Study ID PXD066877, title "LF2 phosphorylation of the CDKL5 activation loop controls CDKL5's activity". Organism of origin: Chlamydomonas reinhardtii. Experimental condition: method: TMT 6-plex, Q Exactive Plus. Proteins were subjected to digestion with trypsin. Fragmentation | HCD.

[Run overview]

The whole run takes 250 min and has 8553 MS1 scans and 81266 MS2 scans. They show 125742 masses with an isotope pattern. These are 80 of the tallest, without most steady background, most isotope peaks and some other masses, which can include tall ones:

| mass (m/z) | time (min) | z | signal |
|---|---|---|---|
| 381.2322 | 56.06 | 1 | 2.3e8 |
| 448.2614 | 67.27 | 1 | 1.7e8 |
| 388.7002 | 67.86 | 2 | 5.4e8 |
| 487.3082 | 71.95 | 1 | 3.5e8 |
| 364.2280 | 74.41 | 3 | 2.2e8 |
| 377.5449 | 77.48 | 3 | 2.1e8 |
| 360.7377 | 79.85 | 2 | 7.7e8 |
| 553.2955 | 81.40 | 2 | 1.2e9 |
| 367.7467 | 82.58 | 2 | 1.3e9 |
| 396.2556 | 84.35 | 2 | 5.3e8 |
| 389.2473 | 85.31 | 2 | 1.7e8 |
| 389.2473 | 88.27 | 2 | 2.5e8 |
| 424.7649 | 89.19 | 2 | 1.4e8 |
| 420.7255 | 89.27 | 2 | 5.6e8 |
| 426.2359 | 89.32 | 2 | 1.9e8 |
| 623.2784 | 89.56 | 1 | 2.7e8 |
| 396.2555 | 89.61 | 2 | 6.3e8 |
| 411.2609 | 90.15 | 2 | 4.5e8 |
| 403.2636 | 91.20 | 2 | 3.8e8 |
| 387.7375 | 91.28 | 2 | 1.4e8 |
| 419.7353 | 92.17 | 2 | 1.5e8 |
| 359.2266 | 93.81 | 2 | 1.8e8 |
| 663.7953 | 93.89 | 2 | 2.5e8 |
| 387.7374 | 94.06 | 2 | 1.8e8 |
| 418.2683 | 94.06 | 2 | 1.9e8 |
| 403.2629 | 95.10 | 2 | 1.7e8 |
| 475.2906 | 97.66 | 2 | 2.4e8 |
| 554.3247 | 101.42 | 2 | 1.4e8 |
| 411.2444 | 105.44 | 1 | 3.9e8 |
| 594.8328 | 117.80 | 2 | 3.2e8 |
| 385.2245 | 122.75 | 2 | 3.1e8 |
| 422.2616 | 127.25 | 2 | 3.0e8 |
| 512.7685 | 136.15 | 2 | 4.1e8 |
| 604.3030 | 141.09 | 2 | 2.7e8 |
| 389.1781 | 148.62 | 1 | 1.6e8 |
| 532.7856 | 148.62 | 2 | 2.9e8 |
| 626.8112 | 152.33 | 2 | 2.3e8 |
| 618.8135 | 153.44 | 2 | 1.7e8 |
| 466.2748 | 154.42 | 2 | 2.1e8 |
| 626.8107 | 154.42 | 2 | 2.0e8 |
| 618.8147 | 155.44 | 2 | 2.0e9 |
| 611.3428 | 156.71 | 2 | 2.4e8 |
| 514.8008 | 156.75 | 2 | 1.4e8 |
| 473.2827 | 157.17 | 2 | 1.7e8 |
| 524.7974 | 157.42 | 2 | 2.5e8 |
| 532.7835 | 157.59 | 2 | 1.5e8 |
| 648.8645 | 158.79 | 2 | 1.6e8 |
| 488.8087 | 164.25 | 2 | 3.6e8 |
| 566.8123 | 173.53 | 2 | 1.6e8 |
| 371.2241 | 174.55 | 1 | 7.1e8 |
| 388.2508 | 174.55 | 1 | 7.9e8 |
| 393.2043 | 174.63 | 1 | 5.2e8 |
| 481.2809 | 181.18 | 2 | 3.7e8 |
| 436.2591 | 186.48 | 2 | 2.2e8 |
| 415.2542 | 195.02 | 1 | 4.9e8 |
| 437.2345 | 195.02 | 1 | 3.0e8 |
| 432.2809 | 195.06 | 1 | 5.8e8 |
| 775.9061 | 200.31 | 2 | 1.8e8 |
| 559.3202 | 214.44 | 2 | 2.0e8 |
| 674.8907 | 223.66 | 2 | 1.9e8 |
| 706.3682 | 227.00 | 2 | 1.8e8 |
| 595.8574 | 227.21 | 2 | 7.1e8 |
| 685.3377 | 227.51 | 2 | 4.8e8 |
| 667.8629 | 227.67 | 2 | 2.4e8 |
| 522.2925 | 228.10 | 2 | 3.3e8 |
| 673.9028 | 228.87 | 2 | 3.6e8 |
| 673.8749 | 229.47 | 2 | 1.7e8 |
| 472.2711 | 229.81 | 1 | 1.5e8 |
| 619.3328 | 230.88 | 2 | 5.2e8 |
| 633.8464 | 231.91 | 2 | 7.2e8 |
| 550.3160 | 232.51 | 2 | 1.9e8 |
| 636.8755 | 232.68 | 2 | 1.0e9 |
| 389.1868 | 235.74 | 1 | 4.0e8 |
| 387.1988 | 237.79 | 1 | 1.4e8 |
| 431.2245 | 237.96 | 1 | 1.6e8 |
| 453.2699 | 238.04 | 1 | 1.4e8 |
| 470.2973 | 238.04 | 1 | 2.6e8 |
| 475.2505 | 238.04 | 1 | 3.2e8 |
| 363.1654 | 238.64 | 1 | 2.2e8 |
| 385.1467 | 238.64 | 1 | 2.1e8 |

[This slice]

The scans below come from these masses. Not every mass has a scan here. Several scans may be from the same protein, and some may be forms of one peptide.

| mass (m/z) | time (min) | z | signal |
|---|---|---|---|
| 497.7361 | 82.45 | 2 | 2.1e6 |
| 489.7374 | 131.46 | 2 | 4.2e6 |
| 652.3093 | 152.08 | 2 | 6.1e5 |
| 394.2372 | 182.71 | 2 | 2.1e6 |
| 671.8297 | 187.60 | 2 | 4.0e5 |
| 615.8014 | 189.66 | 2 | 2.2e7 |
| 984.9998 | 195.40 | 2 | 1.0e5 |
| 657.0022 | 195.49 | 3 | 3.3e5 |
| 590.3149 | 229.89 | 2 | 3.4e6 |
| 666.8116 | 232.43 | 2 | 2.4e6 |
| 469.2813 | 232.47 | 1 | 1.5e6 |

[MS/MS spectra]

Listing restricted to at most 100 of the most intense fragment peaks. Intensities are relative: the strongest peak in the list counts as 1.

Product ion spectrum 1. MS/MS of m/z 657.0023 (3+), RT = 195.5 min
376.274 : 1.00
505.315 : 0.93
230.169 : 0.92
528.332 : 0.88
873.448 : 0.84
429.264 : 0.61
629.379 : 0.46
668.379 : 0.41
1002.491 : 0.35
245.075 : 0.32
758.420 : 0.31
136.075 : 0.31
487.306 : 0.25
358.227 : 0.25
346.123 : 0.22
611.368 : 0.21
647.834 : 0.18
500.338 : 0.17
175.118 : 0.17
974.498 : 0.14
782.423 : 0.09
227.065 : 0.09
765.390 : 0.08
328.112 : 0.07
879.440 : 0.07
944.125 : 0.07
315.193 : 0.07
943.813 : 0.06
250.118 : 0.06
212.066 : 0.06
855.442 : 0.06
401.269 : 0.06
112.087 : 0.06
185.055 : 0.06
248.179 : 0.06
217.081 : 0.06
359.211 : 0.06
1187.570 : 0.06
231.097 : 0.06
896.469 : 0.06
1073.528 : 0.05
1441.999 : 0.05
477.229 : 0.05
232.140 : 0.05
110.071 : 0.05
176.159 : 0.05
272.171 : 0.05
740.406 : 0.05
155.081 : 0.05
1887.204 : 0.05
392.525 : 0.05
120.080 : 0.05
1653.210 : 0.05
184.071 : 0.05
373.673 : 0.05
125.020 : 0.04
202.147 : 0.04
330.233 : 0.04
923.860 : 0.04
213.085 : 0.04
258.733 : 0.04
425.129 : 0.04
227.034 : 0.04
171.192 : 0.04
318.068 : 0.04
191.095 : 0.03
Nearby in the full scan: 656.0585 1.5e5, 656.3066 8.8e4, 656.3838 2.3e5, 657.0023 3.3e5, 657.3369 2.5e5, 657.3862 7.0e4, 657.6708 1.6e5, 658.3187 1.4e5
Match: [TMT6plex]-QAVTEDEANNYEK[TMT6plex] [confident]
Assigned peaks: y1 376.274, y2 505.315, y3 668.379, y4 782.423, y5 896.469, b1 358.227, b2 429.264, b3 528.332, b4 629.379, b5 758.420, b6 873.448, b7 1002.491, b8 1073.528, b9 1187.570, y2-H2O 487.306, y4-NH3 765.390, y5-NH3 879.440, b4-H2O 611.368, b5-H2O 740.406, b6-H2O 855.442, a1 330.233, a2 401.269, a3 500.338, a7 974.498, TE-H2O internal 213.085, ED-CO internal 217.081, ED-H2O internal 227.065, TE internal 231.097, ED internal 245.075, TED-H2O internal 328.112, TED internal 346.123, imm Y 136.075, whole tag 230.169

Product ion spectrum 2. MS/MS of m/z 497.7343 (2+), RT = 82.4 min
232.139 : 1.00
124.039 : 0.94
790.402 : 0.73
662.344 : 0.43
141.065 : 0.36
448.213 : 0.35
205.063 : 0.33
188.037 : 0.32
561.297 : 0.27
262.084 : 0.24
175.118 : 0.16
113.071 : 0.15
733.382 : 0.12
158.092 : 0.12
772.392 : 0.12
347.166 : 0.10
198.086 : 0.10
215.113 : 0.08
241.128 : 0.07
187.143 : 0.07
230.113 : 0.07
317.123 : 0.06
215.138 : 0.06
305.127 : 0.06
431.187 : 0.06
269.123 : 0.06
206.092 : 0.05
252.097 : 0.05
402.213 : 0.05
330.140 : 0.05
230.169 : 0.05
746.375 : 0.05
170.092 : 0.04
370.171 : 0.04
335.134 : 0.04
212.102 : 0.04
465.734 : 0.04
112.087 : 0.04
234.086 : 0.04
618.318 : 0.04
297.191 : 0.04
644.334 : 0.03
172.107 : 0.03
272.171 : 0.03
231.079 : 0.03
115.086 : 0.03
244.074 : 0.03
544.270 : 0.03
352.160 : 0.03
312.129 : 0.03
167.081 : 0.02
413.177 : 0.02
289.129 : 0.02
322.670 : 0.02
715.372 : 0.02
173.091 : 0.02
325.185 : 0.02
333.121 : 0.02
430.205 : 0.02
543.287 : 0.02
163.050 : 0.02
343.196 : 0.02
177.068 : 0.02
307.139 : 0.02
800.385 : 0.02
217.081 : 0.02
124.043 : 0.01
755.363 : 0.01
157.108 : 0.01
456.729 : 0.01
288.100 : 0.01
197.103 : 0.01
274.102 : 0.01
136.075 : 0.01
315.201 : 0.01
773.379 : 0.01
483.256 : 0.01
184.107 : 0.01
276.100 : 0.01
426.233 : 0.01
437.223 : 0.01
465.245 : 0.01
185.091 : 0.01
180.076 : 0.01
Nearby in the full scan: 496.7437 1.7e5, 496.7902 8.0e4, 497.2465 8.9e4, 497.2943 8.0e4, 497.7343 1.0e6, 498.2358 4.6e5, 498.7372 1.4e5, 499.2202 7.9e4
Match: GM[Oxidation]GATLTDGR [confident]
Assigned peaks: y1 175.118, y2 232.139, y3 347.166, y4 448.213, y5 561.297, y6 662.344, y7 733.382, y8 790.402, b2 205.063, b3 262.084, b4 333.121, y1-H2O 157.108, y1-NH3 158.092, y2-NH3 215.113, y3-NH3 330.140, y4-H2O 430.205, y4-NH3 431.187, y5-H2O 543.287, y5-NH3 544.270, y6-H2O 644.334, y6-H2O 2+ 322.670, y7-H2O 715.372, y8-H2O 772.392, y8-NH3 773.379, b2-CH4SO 141.065, b3-CH4SO 198.086, b3-H2O 244.074, b4-CH4SO 269.123, b5-CH4SO 370.171, b6-CH4SO 483.256, a2 177.068, a4 305.127, precursor-CH4SO 2+ 465.734, AT internal 173.091, TL-CO internal 187.143, GAT-H2O internal 212.102, TL internal 215.138, TD internal 217.081, GAT internal 230.113, TDG internal 274.102, M[Oxidation]GA internal 276.100, GATL internal 343.196, imm R-NH3 112.087

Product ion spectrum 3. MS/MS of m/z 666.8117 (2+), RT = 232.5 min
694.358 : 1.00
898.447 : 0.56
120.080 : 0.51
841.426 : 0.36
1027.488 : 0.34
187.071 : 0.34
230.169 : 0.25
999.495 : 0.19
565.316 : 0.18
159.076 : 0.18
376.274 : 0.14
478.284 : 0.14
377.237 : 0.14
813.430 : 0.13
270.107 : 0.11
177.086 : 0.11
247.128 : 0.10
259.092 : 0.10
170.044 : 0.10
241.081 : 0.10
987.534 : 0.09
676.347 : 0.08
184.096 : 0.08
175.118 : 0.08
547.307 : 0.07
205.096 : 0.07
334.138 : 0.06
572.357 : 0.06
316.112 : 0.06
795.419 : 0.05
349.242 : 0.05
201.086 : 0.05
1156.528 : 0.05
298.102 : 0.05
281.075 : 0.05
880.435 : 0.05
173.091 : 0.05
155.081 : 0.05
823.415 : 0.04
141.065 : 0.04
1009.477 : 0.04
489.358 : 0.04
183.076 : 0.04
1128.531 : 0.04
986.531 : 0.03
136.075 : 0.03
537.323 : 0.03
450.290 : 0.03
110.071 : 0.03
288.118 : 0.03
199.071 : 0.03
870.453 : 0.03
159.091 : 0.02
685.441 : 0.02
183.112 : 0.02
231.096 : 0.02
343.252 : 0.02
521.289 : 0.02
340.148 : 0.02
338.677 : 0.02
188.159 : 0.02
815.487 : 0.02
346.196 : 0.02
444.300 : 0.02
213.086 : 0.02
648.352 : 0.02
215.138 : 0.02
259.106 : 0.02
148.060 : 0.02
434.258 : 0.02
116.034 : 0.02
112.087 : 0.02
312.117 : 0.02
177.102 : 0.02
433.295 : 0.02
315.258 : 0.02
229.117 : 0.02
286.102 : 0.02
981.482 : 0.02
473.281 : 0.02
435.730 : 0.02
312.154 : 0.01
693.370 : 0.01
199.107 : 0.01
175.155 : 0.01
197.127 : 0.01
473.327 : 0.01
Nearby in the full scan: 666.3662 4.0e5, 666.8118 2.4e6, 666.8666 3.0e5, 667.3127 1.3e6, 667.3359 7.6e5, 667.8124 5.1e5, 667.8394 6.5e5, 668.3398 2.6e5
Match: [TMT6plex]-FTSEFGEEAS [probable]
Assigned peaks: y2 177.086, b1 377.237, b2 478.284, b3 565.316, b4 694.358, b5 841.426, b6 898.447, b7 1027.488, b8 1156.528, y2-H2O 159.076, y3-H2O 288.118, b3-H2O 547.307, b4-H2O 676.347, b5-H2O 823.415, b6-H2O 880.435, b7-H2O 1009.477, a1 349.242, a2 450.290, a3 537.323, a5 813.430, a6 870.453, a7 999.495, a8 1128.531, EA-CO internal 173.091, FG-CO internal 177.102, EA-H2O internal 183.076, GE internal 187.071, EA internal 201.086, FG internal 205.096, EE-CO internal 231.096, EE-H2O internal 241.081, EE internal 259.092, GEE-H2O internal 298.102, GEE internal 316.112, EFG internal 334.138, imm F 120.080, whole tag 230.169

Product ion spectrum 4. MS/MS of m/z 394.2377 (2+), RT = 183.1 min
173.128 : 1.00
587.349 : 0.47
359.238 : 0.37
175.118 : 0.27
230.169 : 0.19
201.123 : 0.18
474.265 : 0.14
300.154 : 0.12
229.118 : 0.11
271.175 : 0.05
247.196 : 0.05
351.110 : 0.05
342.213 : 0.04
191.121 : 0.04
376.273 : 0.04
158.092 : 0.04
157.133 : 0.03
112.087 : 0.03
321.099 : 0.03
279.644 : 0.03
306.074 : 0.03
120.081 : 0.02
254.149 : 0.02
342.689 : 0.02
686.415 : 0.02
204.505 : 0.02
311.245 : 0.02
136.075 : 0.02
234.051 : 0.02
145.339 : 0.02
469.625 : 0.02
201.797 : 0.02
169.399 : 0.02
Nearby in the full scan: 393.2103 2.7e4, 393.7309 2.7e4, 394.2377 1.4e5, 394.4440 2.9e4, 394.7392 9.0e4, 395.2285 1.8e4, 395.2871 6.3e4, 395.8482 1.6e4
Match: not identified

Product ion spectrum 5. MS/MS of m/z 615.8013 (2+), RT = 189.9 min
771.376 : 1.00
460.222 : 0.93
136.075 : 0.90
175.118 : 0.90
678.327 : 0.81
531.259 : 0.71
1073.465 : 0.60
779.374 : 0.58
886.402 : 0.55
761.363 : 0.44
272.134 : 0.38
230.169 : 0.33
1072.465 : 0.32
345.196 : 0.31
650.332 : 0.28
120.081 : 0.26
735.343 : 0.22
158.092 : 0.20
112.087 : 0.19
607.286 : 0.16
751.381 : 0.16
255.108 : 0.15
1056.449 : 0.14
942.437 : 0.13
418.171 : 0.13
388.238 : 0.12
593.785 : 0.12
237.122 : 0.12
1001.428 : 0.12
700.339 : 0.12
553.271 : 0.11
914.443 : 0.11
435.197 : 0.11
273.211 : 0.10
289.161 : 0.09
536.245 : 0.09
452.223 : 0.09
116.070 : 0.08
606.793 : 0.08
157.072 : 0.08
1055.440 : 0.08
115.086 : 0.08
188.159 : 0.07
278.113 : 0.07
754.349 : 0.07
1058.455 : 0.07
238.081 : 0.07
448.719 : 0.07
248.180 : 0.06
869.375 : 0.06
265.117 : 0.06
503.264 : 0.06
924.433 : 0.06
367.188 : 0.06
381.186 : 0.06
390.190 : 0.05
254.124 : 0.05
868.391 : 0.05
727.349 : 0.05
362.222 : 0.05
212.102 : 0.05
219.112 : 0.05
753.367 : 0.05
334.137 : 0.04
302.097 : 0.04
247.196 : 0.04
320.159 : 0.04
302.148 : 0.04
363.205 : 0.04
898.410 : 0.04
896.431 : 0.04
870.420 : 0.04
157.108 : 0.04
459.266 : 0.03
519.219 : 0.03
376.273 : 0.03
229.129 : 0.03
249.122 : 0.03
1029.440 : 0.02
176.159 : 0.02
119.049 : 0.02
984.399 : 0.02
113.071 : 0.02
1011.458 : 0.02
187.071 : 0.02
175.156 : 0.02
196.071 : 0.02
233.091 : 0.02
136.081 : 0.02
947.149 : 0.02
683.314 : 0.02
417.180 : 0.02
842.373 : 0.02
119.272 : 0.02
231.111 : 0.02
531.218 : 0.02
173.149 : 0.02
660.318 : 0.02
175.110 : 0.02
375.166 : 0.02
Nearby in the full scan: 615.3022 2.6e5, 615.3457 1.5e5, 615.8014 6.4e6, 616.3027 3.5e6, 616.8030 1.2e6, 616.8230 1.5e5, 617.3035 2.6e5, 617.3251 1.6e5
Match: [TMT6plex]-DDAFTYNR [confident]
Assigned peaks: y1 175.118, y2 289.161, y3 452.223, y4 553.271, y5 700.339, y6 771.376, y7 886.402, b1 345.196, b2 460.222, b3 531.259, b4 678.327, b5 779.374, b6 942.437, y1-H2O 157.108, y1-NH3 158.092, y2-NH3 272.134, y3-NH3 435.197, y4-NH3 536.245, y5-NH3 683.314, y6-H2O 753.367, y6-NH3 754.349, y7-H2O 868.391, y7-NH3 869.375, b4-H2O 660.318, b5-H2O 761.363, b6-H2O 924.433, a3 503.264, a4 650.332, a5 751.381, a6 914.443, precursor-H2O 2+ 606.793, precursor-NH3 2+ 607.286, DA internal 187.071, AF internal 219.112, FT-H2O internal 231.111, TY-CO internal 237.122, FT internal 249.122, TY internal 265.117, YN internal 278.113, AFT-H2O internal 302.148, AFT internal 320.159, DAF internal 334.137, imm R-NH3 112.087, imm F 120.081, imm Y 136.075, whole tag 230.169

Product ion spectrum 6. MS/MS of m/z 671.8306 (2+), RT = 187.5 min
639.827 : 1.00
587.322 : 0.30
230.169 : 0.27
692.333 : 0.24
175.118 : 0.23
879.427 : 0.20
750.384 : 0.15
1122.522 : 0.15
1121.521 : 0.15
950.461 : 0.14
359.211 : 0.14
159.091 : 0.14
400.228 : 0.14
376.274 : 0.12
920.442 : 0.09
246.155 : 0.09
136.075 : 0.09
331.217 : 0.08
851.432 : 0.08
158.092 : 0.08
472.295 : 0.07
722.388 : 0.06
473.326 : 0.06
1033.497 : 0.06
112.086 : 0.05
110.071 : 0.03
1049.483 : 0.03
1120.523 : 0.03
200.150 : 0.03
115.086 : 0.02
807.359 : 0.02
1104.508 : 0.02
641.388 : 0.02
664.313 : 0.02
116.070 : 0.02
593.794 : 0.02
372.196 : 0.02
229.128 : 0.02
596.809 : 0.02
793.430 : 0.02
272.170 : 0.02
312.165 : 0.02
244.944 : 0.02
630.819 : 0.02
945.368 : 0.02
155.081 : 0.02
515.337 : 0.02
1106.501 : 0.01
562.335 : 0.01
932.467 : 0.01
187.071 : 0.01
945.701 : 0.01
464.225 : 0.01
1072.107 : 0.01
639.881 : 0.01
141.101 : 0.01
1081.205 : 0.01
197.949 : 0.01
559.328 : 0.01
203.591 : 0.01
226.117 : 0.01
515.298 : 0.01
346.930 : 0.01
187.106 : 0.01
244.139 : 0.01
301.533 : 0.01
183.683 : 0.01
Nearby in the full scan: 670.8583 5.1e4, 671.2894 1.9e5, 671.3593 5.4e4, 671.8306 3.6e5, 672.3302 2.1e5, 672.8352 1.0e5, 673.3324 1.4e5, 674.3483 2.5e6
Match: [TMT6plex]-ELDYEAM[Oxidation]AR [probable]
Assigned peaks: y1 175.118, y2 246.155, y4 464.225, b1 359.211, b2 472.295, b3 587.322, b4 750.384, b5 879.427, b6 950.461, y1-NH3 158.092, y2-NH3 229.128, y4-CH4SO 400.228, y6-CH4SO 692.333, y7-CH4SO 807.359, y8-CH4SO 920.442, b7-CH4SO 1033.497, a1 331.217, a3 559.328, a4 722.388, a5 851.432, precursor-CH4SO 2+ 639.827, imm R-NH3 112.086, imm Y 136.075, whole tag 230.169

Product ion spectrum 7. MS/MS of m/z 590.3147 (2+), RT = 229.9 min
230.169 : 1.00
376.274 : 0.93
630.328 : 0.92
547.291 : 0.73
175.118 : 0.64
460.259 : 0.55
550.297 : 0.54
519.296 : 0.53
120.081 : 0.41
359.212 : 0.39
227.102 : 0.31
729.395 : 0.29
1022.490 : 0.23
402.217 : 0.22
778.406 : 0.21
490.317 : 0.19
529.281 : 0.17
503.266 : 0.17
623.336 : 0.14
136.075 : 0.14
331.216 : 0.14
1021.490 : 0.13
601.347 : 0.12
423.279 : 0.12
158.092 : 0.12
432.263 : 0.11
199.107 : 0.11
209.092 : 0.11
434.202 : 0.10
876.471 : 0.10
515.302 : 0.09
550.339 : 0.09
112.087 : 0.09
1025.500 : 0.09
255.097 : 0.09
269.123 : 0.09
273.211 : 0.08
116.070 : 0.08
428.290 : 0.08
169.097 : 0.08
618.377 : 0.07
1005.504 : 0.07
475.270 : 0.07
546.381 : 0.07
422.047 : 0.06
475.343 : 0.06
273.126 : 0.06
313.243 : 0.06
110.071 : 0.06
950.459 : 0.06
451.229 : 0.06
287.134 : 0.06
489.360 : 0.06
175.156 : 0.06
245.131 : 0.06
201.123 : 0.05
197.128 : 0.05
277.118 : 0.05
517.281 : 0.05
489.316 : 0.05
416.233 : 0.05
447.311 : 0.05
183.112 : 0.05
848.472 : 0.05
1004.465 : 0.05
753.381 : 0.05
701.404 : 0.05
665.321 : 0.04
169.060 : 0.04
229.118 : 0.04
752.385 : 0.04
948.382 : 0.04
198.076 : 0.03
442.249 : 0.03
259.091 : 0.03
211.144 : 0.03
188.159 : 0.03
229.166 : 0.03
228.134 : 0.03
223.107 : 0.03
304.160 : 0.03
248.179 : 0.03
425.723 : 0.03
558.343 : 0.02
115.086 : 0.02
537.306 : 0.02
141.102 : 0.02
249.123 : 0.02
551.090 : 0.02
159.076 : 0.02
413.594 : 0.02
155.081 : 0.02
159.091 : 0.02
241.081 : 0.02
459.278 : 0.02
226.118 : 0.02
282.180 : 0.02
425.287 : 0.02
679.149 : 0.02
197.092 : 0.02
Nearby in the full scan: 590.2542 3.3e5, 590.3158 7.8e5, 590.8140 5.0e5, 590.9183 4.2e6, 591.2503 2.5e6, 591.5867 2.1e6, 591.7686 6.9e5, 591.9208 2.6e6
Match: [TMT6plex]-GDLDVFER [confident]
Assigned peaks: y1 175.118, y2 304.160, y3 451.229, y4 550.297, y5 665.321, y6 778.406, b2 402.217, b3 515.302, b4 630.328, b5 729.395, b6 876.471, b7 1005.504, y1-NH3 158.092, y2-NH3 287.134, y3-NH3 434.202, a5 701.404, a6 848.472, imm R-NH3 112.087, imm F 120.081, whole tag 230.169

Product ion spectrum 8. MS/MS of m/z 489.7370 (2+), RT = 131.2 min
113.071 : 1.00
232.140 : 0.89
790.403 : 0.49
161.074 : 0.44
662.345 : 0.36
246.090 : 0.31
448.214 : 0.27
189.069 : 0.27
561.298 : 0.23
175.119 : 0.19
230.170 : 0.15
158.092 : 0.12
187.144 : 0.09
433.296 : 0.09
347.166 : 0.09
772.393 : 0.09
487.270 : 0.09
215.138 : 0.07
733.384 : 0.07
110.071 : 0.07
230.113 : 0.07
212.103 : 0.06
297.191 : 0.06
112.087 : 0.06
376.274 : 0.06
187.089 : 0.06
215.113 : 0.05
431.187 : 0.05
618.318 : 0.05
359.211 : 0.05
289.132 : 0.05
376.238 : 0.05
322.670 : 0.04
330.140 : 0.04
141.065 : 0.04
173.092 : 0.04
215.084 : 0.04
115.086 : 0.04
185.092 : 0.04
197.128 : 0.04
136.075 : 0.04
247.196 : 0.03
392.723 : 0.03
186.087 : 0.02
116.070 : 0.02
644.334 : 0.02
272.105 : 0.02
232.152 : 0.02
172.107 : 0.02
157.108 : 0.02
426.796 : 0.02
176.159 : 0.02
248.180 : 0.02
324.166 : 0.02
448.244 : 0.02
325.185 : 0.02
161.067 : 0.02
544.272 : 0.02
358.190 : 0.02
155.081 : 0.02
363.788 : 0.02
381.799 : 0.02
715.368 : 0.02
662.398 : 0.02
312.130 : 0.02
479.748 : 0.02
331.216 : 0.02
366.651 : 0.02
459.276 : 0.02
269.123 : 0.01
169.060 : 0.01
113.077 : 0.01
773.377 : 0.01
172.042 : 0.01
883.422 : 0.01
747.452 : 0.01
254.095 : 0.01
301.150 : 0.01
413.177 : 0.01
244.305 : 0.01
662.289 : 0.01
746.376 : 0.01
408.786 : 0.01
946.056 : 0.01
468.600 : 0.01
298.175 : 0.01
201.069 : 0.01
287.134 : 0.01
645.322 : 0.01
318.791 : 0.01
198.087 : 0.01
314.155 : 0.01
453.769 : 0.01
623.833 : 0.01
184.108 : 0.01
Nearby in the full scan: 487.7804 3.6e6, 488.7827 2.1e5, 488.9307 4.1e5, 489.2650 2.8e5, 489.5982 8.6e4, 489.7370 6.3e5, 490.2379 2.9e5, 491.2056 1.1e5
Relative to scan 2, the neutral mass is about 15.99 Da lighter. The peaks in common include scan 2's y1, y2, y3, y4, y5, y6, y7 and y8. Shifted by that mass: scan 2's b2 to 189.069, b3 to 246.090.
Match: GMGATLTDGR [confident]
Assigned peaks: y1 175.119, y2 232.140, y3 347.166, y4 448.214, y5 561.298, y6 662.345, y7 733.384, y8 790.403, b2 189.069, b3 246.090, y1-H2O 157.108, y1-NH3 158.092, y2-NH3 215.113, y3-NH3 330.140, y4-NH3 431.187, y5-NH3 544.272, y6-H2O 644.334, y6-NH3 645.322, y6-H2O 2+ 322.670, y7-H2O 715.368, y7-H2O 2+ 358.190, y8-H2O 772.393, y8-NH3 773.377, a2 161.074, AT-H2O internal 155.081, AT internal 173.092, TL-CO internal 187.144, TL-H2O internal 197.128, GAT-H2O internal 212.103, TL internal 215.138, GAT internal 230.113, imm R-NH3 112.087

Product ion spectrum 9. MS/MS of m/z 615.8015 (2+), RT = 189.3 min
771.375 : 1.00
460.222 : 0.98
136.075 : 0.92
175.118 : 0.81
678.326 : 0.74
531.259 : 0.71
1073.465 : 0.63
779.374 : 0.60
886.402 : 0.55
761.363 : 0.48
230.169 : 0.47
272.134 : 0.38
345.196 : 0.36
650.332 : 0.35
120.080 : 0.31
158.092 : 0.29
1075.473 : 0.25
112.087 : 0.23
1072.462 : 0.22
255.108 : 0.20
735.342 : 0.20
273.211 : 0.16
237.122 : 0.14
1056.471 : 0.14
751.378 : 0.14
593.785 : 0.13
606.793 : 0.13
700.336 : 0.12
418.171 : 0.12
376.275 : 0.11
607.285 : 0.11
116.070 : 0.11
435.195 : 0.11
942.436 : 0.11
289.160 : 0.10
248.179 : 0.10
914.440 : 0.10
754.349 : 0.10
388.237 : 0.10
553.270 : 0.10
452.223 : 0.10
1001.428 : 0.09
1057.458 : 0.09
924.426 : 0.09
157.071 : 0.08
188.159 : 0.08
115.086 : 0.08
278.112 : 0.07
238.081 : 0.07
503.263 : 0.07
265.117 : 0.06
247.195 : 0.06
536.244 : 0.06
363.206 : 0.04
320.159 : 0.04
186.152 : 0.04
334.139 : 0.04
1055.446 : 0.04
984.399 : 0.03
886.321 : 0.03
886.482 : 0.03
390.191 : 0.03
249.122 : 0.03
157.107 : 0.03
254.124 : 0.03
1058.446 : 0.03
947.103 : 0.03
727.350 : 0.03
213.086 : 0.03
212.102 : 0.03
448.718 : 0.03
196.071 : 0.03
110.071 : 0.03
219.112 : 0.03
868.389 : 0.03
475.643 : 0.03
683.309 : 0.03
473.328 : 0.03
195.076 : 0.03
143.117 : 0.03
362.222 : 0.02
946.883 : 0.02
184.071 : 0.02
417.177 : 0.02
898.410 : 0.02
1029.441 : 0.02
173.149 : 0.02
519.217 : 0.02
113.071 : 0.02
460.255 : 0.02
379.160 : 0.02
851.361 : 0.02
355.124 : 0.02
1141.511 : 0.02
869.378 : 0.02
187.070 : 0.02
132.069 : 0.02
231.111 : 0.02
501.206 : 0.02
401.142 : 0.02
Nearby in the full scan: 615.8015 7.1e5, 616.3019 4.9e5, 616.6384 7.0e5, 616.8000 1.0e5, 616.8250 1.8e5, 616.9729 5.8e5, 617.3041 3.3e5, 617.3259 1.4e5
The same precursor as scan 5. Recurring here: scan 5's b6, y1, y2, y3, y4, y5, y6 and y7.
Match: [TMT6plex]-DDAFTYNR [confident]
Assigned peaks: y1 175.118, y2 289.160, y3 452.223, y4 553.270, y5 700.336, y6 771.375, y7 886.402, b1 345.196, b2 460.222, b3 531.259, b4 678.326, b5 779.374, b6 942.436, b7 1056.471, y1-H2O 157.107, y1-NH3 158.092, y2-NH3 272.134, y3-NH3 435.195, y4-NH3 536.244, y5-NH3 683.309, y6-NH3 754.349, y7-H2O 868.389, y7-NH3 869.378, b5-H2O 761.363, b6-H2O 924.426, a3 503.263, a4 650.332, a5 751.378, a6 914.440, precursor-H2O 2+ 606.793, precursor-NH3 2+ 607.285, DA internal 187.070, AF internal 219.112, FT-H2O internal 231.111, TY-CO internal 237.122, FT internal 249.122, TY internal 265.117, YN internal 278.112, AFT internal 320.159, DAF internal 334.139, TYN internal 379.160, imm R-NH3 112.087, imm F 120.080, imm Y 136.075, whole tag 230.169

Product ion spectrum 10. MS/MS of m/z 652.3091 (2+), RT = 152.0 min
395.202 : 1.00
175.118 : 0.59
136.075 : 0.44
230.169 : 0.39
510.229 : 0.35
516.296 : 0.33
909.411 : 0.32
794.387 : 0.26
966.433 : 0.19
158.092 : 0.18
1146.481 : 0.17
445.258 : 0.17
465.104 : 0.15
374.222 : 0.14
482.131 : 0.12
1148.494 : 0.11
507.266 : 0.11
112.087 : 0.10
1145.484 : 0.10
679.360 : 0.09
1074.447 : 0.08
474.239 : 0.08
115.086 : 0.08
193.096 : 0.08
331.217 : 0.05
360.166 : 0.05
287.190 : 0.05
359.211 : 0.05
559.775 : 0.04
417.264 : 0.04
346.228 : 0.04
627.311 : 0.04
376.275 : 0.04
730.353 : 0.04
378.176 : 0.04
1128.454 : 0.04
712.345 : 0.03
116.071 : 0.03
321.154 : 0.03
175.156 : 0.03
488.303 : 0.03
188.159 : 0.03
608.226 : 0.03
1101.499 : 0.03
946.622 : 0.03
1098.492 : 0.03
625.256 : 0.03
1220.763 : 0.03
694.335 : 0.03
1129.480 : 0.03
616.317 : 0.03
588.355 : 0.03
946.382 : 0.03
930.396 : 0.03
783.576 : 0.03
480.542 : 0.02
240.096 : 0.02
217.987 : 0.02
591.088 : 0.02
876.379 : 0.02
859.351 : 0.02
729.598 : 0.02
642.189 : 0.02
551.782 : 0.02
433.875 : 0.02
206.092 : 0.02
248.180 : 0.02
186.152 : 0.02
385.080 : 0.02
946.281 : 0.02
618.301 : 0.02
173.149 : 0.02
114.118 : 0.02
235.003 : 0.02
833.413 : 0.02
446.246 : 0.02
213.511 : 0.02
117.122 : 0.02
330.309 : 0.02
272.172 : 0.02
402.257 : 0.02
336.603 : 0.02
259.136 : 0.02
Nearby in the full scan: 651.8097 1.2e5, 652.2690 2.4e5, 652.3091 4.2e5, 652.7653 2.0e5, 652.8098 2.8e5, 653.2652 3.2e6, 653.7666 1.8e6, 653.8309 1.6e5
Match: [TMT6plex]-GSAAYDDGYR [confident]
Assigned peaks: y1 175.118, y3 395.202, y4 510.229, y5 625.256, y7 859.351, y8 930.396, b1 287.190, b2 374.222, b3 445.258, b4 516.296, b5 679.360, b6 794.387, b7 909.411, b8 966.433, y1-NH3 158.092, y2-NH3 321.154, y3-NH3 378.176, y5-NH3 608.226, a2 346.228, a3 417.264, a4 488.303, imm R-NH3 112.087, imm Y 136.075, whole tag 230.169

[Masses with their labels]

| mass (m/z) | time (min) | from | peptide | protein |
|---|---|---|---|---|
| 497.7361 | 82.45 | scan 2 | GM[Oxidation]GATLTDGR | Uncharacterized protein (A8J0T8) |
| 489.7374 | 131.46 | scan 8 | GMGATLTDGR | Uncharacterized protein (A8J0T8) |
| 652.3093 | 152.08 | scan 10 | [TMT6plex]-GSAAYDDGYR | KATNA1 |
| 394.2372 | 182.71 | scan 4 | unassigned | - |
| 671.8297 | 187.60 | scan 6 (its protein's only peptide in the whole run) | [TMT6plex]-ELDYEAM[Oxidation]AR | Bardet-Biedl syndrome 9 (A0A2K3DU50) (rests on one peptide) |
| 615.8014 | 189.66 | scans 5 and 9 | [TMT6plex]-DDAFTYNR | Uncharacterized protein (A8J0T8) |
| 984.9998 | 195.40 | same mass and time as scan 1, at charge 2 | [TMT6plex]-QAVTEDEANNYEK[TMT6plex] | Uncharacterized protein (A8IAJ1) |
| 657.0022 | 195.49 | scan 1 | [TMT6plex]-QAVTEDEANNYEK[TMT6plex] | Uncharacterized protein (A8IAJ1) |
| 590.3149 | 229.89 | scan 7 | [TMT6plex]-GDLDVFER | Uncharacterized protein (A8IAJ1) |
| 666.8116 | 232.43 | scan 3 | [TMT6plex]-FTSEFGEEAS | Uncharacterized protein (A8IAJ1) |
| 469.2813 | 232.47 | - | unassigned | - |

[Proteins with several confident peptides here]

- Scans 1, 3 and 7: 3 peptides of Uncharacterized protein (CHLRE_02g079300v5, A8IAJ1). These scans cover residues 17-29 and 419-436 of its 436 residues.
- Scans 2, 5, 8 and 9: 2 peptides of Uncharacterized protein (CHLRE_02g144450v5, A8J0T8). These scans cover residues 21-28 and 184-193 of its 196 residues.